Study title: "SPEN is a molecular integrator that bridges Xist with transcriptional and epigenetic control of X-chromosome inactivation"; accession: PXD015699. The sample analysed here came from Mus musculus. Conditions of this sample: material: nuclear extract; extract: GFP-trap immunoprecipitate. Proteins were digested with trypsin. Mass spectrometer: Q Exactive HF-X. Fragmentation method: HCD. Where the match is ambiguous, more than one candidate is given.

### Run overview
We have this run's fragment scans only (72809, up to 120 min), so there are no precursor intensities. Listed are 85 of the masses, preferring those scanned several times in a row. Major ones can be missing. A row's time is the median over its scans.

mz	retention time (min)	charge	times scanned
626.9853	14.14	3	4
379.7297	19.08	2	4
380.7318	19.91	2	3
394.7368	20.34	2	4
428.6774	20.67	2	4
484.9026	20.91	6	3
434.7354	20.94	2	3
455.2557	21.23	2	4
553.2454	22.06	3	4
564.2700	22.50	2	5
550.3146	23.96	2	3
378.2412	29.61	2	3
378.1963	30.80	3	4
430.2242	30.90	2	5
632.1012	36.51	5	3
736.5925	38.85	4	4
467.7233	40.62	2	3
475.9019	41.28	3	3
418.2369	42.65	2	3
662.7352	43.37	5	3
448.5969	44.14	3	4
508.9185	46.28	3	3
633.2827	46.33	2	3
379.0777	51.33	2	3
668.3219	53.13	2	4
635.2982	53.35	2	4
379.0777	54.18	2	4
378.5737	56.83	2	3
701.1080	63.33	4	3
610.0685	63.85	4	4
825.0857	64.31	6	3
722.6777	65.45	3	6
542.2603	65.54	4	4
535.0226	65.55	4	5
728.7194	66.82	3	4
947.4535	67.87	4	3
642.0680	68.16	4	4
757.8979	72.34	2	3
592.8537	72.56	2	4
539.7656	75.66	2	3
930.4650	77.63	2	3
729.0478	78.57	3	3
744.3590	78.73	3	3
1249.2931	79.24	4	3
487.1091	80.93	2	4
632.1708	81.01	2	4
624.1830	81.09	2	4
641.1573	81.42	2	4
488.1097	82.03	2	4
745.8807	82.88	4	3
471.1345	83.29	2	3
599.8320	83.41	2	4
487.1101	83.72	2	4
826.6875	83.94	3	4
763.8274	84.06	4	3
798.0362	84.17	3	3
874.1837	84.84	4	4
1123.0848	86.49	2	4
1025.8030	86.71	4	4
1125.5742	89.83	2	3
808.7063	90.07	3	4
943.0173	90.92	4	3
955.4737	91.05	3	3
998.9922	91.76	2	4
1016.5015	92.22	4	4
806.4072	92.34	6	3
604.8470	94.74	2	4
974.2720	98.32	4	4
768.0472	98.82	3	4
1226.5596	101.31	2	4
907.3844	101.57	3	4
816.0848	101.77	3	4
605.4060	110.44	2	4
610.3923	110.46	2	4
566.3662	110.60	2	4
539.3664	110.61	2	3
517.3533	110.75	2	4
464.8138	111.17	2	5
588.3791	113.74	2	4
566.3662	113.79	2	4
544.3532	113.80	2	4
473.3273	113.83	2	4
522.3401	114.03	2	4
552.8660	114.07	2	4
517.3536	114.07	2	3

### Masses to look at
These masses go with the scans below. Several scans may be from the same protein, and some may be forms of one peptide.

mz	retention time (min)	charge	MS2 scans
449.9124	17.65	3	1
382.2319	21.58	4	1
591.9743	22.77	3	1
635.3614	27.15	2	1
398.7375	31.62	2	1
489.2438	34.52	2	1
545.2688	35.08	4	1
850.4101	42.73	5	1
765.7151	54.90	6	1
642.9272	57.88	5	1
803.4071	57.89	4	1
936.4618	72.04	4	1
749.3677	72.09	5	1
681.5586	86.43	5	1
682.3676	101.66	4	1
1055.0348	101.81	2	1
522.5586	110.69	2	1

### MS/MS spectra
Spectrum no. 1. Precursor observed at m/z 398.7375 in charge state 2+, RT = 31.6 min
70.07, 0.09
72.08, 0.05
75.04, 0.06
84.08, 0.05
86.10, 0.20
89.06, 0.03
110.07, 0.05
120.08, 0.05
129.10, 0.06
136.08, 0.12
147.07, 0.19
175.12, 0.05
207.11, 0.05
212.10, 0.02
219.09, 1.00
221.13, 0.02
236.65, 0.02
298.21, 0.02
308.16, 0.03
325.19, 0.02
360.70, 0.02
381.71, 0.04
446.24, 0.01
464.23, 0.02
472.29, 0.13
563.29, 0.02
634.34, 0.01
Match: NPLPVTR
Confidence: 80%
From: Cytoskeleton-associated protein 2 (Ckap2, Q3V1H1), if the peptide is right
Interpreted peaks:
imm. P 70.07
imm. V 72.08
imm. L/I 86.10
y1 175.12
b2 212.10
y4(2+) 236.65
b3-17 308.16
b3 325.19
y4 472.29

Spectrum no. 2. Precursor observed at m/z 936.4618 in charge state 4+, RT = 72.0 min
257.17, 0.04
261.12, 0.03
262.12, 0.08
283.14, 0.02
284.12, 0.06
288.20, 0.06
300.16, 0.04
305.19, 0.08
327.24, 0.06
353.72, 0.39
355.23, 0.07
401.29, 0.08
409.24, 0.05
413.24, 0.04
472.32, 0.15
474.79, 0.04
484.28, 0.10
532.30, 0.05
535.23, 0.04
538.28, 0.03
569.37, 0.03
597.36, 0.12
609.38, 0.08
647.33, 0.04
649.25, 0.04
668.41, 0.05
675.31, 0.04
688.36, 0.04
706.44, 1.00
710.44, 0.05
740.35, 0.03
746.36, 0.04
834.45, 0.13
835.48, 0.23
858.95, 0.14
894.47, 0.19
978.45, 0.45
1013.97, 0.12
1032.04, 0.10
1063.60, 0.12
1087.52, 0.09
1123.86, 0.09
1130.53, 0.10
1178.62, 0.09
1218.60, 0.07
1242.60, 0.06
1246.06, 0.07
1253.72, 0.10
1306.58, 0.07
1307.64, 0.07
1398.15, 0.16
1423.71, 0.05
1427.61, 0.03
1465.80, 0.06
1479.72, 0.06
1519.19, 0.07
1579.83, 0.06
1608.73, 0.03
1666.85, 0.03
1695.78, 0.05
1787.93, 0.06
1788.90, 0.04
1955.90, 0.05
Match: ALAVELLDKVSNPDNHAPYSEGDEDDLEPHAIIR
Confidence: 99%
From: Mitogen-activated protein kinase kinase kinase kinase 5 (Map4k5, Q8BPM2)
Interpreted peaks:
internal PY 261.12
y2 288.20
internal AVE 300.16
y5(2+) 305.19
a4 327.24
y6(2+) 353.72
b4 355.23
y3 401.29
y7-18(2+) 409.24
internal LAVE 413.24
y4 472.32
y8(2+) 474.79
b5 484.28
y9(2+) 532.30
internal PDNHA 535.23
a6 569.37
b6 597.36
y5 609.38
y6 706.44
b7 710.44
y13(2+) 740.35
y7 835.48
b16(2+) 858.95
b17(2+) 894.47
y17(2+) 978.45
y18(2+) 1013.97
y9 1063.60
y20-18(2+) 1130.53
y10 1178.62
b23(2+) 1218.60
b12 1253.72
y11 1307.64
b26(2+) 1398.15
b14 1465.80
y13 1479.72
b28(2+) 1519.19
b15 1579.83
y14 1608.73
y15 1695.78
b17 1787.93
y17 1955.90

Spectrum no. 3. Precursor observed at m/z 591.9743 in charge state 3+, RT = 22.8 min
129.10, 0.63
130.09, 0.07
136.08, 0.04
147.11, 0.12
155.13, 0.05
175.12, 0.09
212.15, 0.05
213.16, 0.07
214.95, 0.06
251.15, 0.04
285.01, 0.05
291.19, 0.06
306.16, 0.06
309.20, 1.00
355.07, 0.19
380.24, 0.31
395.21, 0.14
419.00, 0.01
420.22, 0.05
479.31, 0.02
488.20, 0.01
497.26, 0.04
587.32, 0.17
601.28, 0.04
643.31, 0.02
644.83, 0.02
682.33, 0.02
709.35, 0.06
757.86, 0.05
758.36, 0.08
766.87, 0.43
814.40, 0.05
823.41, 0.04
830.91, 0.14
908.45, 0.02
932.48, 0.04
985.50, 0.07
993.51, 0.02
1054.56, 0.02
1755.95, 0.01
Match: LKDEDLRDSRQEAAK
Confidence: 99%
From: U3 small nucleolar RNA-associated protein NOL7 (Nol7, Q9D7Z3)
Interpreted peaks:
y1-18 129.10
y1-17 130.09
y1 147.11
y7(2+) 395.21
internal KDED 488.20
y10(2+) 587.32
b5 601.28
y11(2+) 644.83
y12(2+) 709.35
y13-18(2+) 757.86
y13-18(2+) 13C 758.36
y13(2+) 766.87
b14(2+) 814.40
y14(2+) 830.91
b8 985.50

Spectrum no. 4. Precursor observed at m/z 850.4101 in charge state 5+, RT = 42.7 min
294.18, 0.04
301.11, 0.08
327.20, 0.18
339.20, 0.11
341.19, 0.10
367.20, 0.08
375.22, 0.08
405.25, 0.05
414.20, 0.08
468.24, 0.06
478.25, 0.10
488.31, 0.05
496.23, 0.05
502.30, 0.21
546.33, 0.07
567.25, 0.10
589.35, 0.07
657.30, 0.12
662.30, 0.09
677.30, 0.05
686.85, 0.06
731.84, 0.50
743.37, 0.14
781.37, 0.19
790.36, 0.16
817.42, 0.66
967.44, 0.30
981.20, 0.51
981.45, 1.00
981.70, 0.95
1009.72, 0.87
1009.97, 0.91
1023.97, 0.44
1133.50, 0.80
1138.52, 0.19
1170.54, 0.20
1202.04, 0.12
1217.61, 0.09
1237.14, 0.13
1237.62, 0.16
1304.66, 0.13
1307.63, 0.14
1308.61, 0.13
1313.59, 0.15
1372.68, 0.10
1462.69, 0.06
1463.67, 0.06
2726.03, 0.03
Match: VNLGENIEEAHATKEPIQEVNADANVGSGKPGEENEHHGK
Confidence: 60%
From: Cytoskeleton-associated protein 2 (Ckap2, Q3V1H1), if the peptide is right
Interpreted peaks:
internal GEN 301.11
b3 327.20
internal PIQ 339.20
y3 341.19
b4-17 367.20
internal NLGE 414.20
y4 478.25
b5-17 496.23
y10(2+) 567.25
y14(2+) 731.84
y15(2+) 781.37
b9-17 981.45
y20(2+) 1023.97
y10 1133.50
y23(2+) 1202.04
y14 1462.69

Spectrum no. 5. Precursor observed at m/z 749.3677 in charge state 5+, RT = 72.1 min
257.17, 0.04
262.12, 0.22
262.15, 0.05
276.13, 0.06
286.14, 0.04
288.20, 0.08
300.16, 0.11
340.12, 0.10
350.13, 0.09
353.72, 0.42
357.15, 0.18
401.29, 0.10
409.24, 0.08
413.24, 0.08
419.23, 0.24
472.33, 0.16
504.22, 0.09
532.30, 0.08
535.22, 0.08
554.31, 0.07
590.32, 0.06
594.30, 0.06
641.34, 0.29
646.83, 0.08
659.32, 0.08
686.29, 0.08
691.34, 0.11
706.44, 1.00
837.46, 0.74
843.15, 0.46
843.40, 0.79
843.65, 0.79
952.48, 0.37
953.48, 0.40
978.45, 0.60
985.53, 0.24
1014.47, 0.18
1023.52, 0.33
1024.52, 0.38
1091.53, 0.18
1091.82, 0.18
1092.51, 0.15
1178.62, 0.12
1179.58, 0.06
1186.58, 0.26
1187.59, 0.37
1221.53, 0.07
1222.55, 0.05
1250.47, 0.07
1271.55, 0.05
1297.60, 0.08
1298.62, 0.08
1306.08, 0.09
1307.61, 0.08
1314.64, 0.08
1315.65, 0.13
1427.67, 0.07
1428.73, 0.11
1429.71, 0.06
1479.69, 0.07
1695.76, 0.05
The same neutral mass as scan 2, at another charge and at about the same time. The peaks in common include scan 2's y3, y4, y6, y6(2+), y9(2+), y10, y13 and y17(2+).
Match: ALAVELLDKVSNPDNHAPYSEGDEDDLEPHAIIR
Confidence: 90%
From: Mitogen-activated protein kinase kinase kinase kinase 5 (Map4k5, Q8BPM2)
Interpreted peaks:
y2 288.20
internal AVE 300.16
y6(2+) 353.72
y3 401.29
y7-18(2+) 409.24
internal LAVE 413.24
y4 472.33
y9(2+) 532.30
internal PDNHA 535.22
y6 706.44
y17(2+) 978.45
b19(2+) 1024.52
y10 1178.62
y13 1479.69

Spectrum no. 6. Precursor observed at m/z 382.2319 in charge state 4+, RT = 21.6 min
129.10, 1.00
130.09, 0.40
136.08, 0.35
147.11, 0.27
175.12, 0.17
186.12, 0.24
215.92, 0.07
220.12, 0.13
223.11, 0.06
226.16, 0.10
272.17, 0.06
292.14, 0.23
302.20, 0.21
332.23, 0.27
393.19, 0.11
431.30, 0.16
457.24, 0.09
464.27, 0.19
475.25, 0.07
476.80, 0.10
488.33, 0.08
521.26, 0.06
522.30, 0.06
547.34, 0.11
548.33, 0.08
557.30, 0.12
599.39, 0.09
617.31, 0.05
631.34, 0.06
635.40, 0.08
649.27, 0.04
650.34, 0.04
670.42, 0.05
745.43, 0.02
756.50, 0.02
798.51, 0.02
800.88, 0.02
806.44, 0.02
Match: KSSATVGPKAPAVGKK
Confidence: 99%
From: Histone H2AX (H2ax, P27661)
Interpreted peaks:
y1-18 129.10
y1-17 130.09
y1 147.11
y3 332.23
y4 431.30
b5-18 457.24
b10(2+) 464.27
b5 475.25
y10(2+) 476.80
y6 599.39
b7 631.34
y7 670.42
y8 798.51

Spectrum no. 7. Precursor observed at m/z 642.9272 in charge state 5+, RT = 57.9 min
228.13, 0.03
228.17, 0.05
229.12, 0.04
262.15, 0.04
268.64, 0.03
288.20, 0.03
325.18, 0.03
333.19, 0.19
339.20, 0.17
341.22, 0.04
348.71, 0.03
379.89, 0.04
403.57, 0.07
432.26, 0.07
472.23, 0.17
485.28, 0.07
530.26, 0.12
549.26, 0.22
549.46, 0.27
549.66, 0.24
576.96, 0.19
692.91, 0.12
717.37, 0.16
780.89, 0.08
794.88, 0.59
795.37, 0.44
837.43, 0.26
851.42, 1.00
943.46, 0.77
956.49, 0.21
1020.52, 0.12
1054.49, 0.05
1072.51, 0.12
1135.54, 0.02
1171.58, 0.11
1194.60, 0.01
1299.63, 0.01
Match: RHQNLPQEREGEGGLPLQVEPEWRNEL
Confidence: 90%
From: Putative helicase MOV-10 (Mov10, P23249)
Interpreted peaks:
internal NL 228.13
internal VE 229.12
b4(2+) 268.64
b5(2+) 325.18
internal LPQ 339.20
internal LQV 341.22
y7(2+) 472.23
b14(3+) 530.26
y5 717.37
b14(2+) 794.88
b15(2+) 851.42
y7 943.46
b17(2+) 956.49
b18(2+) 1020.52
y8-18 1054.49
y8 1072.51
y9 1171.58
y10 1299.63

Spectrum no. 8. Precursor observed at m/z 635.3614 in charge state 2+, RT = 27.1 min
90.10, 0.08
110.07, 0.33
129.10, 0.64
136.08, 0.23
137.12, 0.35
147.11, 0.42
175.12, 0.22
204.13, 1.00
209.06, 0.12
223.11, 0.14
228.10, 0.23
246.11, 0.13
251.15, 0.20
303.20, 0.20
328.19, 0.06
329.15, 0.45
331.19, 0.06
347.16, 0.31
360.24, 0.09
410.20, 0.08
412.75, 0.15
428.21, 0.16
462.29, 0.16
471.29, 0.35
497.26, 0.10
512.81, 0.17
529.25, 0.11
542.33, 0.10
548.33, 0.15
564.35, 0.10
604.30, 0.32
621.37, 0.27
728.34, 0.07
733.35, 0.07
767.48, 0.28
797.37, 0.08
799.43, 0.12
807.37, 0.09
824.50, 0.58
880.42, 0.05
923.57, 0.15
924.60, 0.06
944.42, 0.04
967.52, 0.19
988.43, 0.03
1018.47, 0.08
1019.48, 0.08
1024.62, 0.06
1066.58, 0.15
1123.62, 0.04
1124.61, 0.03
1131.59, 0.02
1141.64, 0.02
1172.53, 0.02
Match: SSATVGPKAPAVGK
Confidence: 99%
From: Histone H2AX (H2ax, P27661)
Interpreted peaks:
y1-18 129.10
y1 147.11
y2 204.13
b3-18 228.10
b3 246.11
y3 303.20
b4-18 329.15
b4 347.16
y9(2+) 412.75
b5-18 428.21
y10(2+) 462.29
y5 471.29
y11(2+) 512.81
y6 542.33
y12(2+) 548.33
internal PKAPAV 564.35
y8 767.48
b9 799.43
y9 824.50
y10 923.57
b11 967.52
y11 1024.62
b12 1066.58
b13 1123.62

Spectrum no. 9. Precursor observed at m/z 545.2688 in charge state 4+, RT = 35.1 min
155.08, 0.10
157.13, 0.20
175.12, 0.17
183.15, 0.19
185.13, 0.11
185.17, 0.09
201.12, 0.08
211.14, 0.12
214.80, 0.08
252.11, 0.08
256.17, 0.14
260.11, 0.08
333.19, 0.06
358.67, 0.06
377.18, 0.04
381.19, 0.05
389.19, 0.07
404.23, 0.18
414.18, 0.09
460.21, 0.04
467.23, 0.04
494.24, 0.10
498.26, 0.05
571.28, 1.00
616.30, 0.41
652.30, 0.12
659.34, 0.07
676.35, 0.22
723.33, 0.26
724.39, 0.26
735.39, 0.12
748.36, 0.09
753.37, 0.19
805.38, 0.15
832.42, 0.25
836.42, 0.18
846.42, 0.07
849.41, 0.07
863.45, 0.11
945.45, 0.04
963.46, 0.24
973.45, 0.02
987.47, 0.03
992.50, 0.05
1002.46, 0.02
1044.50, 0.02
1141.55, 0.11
Match: MQGPPSQTPLPGPHHPDQTR
Confidence: 99%
From: E3 ubiquitin-protein ligase Hakai (Cbll1, Q9JIY2)
Interpreted peaks:
internal GP 155.08
y1 175.12
internal PL-28 183.15
internal PL 211.14
b2 260.11
y6(2+) 377.18
y10(3+) 381.19
internal PGPH 389.19
y3 404.23
b4 414.18
y8(2+) 494.24
y10(2+) 571.28
y5 616.30
y12(2+) 676.35
y6 753.37
y8 987.47
y9 1044.50
y10 1141.55

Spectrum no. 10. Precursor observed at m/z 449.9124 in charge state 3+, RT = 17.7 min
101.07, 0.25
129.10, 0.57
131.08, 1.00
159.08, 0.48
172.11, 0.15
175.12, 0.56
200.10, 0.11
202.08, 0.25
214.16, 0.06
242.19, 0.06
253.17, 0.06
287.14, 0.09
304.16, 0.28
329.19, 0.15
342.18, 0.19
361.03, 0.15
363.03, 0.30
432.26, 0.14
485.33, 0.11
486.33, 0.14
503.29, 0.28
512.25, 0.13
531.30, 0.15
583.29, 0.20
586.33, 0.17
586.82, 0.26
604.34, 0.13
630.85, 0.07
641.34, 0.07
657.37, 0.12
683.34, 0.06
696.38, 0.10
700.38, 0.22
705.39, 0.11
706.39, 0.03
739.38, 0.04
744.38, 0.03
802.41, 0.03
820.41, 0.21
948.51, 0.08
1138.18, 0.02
Match: SAQLKDTTAERK
Confidence: 99%
From: Cytoskeleton-associated protein 2 (Ckap2, Q3V1H1)
Interpreted peaks:
imm. Q 101.07
y1-18 129.10
a2 131.08
b2 159.08
internal AQ-28 172.11
internal AQ 200.10
internal LK 242.19
b3 287.14
y3 432.26
y4 503.29
y9(2+) 531.30
y5-18 586.33
y10-17(2+) 586.82
y5 604.34
y11(2+) 630.85
y6 705.39
b7 744.38
y7-18 802.41
y7 820.41
y8 948.51

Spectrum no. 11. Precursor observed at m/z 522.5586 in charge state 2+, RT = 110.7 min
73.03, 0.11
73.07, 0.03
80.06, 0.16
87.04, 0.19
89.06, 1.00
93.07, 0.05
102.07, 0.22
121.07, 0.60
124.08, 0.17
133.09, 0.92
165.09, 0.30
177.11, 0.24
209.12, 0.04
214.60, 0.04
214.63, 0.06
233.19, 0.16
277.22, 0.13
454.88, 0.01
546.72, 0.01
Match: no peptide assigned

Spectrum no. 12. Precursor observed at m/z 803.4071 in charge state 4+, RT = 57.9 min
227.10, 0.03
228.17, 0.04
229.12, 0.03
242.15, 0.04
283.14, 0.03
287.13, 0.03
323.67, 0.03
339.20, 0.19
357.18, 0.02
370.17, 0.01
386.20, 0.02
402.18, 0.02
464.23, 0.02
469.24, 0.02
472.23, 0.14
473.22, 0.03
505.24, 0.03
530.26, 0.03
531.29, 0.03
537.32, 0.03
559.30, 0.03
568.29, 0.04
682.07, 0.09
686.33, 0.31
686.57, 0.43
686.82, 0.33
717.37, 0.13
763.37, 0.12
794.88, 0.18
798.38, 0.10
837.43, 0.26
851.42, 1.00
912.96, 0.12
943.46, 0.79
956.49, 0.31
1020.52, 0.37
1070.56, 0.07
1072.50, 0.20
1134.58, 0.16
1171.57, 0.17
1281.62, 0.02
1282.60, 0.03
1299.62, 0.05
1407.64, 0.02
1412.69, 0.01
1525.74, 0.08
Same neutral mass as scan 7, in a different charge state and at about the same time. Recurring here: scan 7's b17(2+), b18(2+), y5, y7, y7(2+), y8, y9 and y10.
Match: RHQNLPQEREGEGGLPLQVEPEWRNEL
Confidence: 90%
From: Putative helicase MOV-10 (Mov10, P23249)
Interpreted peaks:
internal EP 227.10
internal VE 229.12
internal LQ 242.15
internal LPQ 339.20
y3-18 357.18
y7(2+) 472.23
b14(3+) 530.26
y4 531.29
y5 717.37
b14(2+) 794.88
b15(2+) 851.42
y7 943.46
b17(2+) 956.49
b18(2+) 1020.52
y8 1072.50
b20(2+) 1134.58
y9 1171.57
y10-17 1282.60
y10 1299.62

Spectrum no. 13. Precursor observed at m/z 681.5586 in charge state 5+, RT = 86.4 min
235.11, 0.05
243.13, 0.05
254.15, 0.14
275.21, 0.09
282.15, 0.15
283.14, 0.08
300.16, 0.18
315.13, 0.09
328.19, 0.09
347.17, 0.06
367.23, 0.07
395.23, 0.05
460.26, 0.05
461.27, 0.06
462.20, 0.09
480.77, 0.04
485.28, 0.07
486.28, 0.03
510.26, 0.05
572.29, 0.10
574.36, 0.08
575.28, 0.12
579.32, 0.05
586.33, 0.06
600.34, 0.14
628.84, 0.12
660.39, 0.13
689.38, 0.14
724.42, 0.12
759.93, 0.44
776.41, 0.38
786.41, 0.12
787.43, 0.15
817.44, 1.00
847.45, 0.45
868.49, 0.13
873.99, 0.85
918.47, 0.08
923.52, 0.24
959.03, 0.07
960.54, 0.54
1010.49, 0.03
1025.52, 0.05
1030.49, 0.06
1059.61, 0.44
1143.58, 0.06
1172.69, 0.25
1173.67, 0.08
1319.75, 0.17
Match: TKEQILEEFSKVTEGLTDVILYHQPDDKK
Confidence: 60%
From: Heterogeneous nuclear ribonucleoprotein Q (Syncrip, Q7TMK9), if the peptide is right
Interpreted peaks:
y2 275.21
y9(2+) 572.29
b5 600.34
y10(2+) 628.84
y13(2+) 786.41
y8 1030.49
y9 1143.58

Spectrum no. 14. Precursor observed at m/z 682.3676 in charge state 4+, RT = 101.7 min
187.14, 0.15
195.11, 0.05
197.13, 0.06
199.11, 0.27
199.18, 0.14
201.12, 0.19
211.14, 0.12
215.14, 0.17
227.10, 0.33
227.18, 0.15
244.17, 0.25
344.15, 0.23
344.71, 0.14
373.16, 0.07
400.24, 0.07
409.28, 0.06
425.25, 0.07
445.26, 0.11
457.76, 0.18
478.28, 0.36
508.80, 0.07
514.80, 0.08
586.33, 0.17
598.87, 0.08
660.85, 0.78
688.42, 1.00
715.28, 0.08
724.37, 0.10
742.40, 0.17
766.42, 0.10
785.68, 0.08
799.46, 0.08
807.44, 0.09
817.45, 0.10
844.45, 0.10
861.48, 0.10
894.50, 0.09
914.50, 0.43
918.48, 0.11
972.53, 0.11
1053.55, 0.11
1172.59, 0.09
Match: ATLDDLLDTLKLLEEEPEPLPHPK
Confidence: 90%
From: Centrosomal protein of 131 kDa (Cep131, Q62036)
Interpreted peaks:
y2 244.17
internal LDD 344.15
y6(2+) 344.71
internal PLPH 445.26
y8(2+) 457.76
y4 478.28
y6 688.42
b7 742.40
y7-18 799.46
y7 817.45
y8 914.50
b10-18 1053.55
y10 1172.59

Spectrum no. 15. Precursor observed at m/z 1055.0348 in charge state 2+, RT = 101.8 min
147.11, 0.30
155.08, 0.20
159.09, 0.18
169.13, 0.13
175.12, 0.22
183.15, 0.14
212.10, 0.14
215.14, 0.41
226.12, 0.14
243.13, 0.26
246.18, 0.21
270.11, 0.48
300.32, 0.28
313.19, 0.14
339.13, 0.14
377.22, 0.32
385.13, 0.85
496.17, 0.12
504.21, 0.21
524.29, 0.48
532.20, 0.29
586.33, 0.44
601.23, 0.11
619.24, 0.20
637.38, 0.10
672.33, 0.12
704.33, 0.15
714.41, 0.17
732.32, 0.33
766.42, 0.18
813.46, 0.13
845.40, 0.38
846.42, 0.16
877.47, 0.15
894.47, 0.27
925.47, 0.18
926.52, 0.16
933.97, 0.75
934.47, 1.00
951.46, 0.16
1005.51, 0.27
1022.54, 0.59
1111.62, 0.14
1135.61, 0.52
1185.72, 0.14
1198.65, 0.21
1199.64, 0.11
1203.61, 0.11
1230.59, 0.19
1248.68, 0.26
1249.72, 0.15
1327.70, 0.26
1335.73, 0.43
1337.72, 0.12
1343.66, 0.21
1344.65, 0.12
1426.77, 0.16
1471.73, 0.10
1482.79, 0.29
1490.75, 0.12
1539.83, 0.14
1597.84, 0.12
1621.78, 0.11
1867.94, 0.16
Match: LEPGDDFSLIQQEIFMVK
Confidence: 99%
From: Mitogen-activated protein kinase kinase kinase kinase 5 (Map4k5, Q8BPM2)
Interpreted peaks:
y1 147.11
a2 215.14
b2 243.13
y2 246.18
internal PGD 270.11
y3 377.22
internal PGDD 385.13
y4 524.29
internal PGDDF 532.20
internal PGDDFS 619.24
y5 637.38
y6 766.42
y7 894.47
y16-17(2+) 925.47
y16(2+) 933.97
y16(2+) 13C 934.47
y8-17 1005.51
y8 1022.54
y9 1135.61
y10 1248.68
y11 1335.73
b12 1343.66
y12 1482.79
y13 1597.84

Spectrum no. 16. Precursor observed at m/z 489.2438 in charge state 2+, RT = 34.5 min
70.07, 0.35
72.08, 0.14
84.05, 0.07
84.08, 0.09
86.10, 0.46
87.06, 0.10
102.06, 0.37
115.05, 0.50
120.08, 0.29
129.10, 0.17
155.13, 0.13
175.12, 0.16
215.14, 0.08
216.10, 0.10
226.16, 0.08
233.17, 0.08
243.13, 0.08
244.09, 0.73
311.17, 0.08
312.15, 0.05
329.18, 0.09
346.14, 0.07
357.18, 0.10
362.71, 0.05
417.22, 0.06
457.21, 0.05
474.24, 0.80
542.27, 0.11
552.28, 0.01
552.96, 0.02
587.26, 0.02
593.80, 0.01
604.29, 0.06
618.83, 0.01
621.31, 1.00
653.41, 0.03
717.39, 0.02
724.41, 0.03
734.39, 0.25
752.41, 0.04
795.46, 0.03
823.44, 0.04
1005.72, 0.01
Match: GGELFGNQR
Confidence: 99%
From: E3 ubiquitin-protein ligase Hakai (Cbll1, Q9JIY2)
Interpreted peaks:
imm. E-18 84.05
imm. L/I 86.10
a2 87.06
imm. E 102.06
b2 115.05
imm. F 120.08
y1 175.12
internal EL-28 215.14
a3 216.10
internal EL 243.13
b3 244.09
a4 329.18
b4 357.18
y3 417.22
y4-17 457.21
y4 474.24
y5-17 604.29
y5 621.31
y6 734.39

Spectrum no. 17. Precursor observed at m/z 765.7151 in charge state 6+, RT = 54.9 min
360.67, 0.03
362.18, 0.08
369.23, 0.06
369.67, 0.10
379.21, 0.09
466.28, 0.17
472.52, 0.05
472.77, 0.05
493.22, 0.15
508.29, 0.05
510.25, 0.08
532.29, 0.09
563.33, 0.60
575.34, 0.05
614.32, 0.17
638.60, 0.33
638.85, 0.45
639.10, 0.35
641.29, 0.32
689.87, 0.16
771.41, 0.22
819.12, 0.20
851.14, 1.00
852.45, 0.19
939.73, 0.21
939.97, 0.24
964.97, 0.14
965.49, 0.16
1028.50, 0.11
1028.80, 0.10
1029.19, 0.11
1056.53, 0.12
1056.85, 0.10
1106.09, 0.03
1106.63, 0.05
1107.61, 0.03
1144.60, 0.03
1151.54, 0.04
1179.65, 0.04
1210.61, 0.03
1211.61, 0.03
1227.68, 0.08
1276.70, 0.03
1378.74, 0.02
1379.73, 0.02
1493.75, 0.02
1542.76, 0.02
Match: QHIMMPPPPLQHVPHEHYNQPHEDIRAPPAELSMAPPPPR
Confidence: 90%
From: E3 ubiquitin-protein ligase Hakai (Cbll1, Q9JIY2)
Interpreted peaks:
b6-18(2+) 360.67
b3-17 362.18
y3 369.23
b6(2+) 369.67
b3 379.21
y4 466.28
b4-17 493.22
b4 510.25
y5 563.33
b5 641.29
y8 852.45
y27(3+) 1028.50
y21-18(2+) 1144.60
y22(2+) 1210.61

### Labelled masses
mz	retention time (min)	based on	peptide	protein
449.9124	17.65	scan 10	SAQLKDTTAERK	Ckap2
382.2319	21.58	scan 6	KSSATVGPKAPAVGKK	H2ax
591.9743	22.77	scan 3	LKDEDLRDSRQEAAK	Nol7
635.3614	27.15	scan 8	SSATVGPKAPAVGK	H2ax
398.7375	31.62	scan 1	NPLPVTR (uncertain)	Ckap2, if the peptide is right
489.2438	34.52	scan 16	GGELFGNQR	Cbll1
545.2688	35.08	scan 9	MQGPPSQTPLPGPHHPDQTR	Cbll1
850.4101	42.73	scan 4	VNLGENIEEAHATKEPIQEVNADANVGSGKPGEENEHHGK (uncertain)	Ckap2, if the peptide is right
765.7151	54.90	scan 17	QHIMMPPPPLQHVPHEHYNQPHEDIRAPPAELSMAPPPPR	Cbll1
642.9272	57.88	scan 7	RHQNLPQEREGEGGLPLQVEPEWRNEL	Mov10
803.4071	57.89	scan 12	RHQNLPQEREGEGGLPLQVEPEWRNEL	Mov10
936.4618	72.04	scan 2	ALAVELLDKVSNPDNHAPYSEGDEDDLEPHAIIR	Map4k5
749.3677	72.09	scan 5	ALAVELLDKVSNPDNHAPYSEGDEDDLEPHAIIR	Map4k5
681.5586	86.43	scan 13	TKEQILEEFSKVTEGLTDVILYHQPDDKK (uncertain)	Syncrip, if the peptide is right
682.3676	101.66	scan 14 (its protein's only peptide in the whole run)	ATLDDLLDTLKLLEEEPEPLPHPK	Cep131 (rests on one peptide)
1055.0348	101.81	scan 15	LEPGDDFSLIQQEIFMVK	Map4k5
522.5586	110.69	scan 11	unknown	-

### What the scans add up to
- Scans 2, 5 and 15: 2 peptides of Mitogen-activated protein kinase kinase kinase kinase 5 (Map4k5, Q8BPM2). These scans cover residues 53-70 and 285-318 of its 847 residues.
- Scans 6 and 8: 2 peptides of Histone H2AX (H2ax, P27661). These scans cover residues 120-135 of its 143 residues.
- Scans 9, 16 and 17: 3 peptides of E3 ubiquitin-protein ligase Hakai (Cbll1, Q9JIY2). These scans cover residues 75-83, 236-275 and 466-485 of its 491 residues.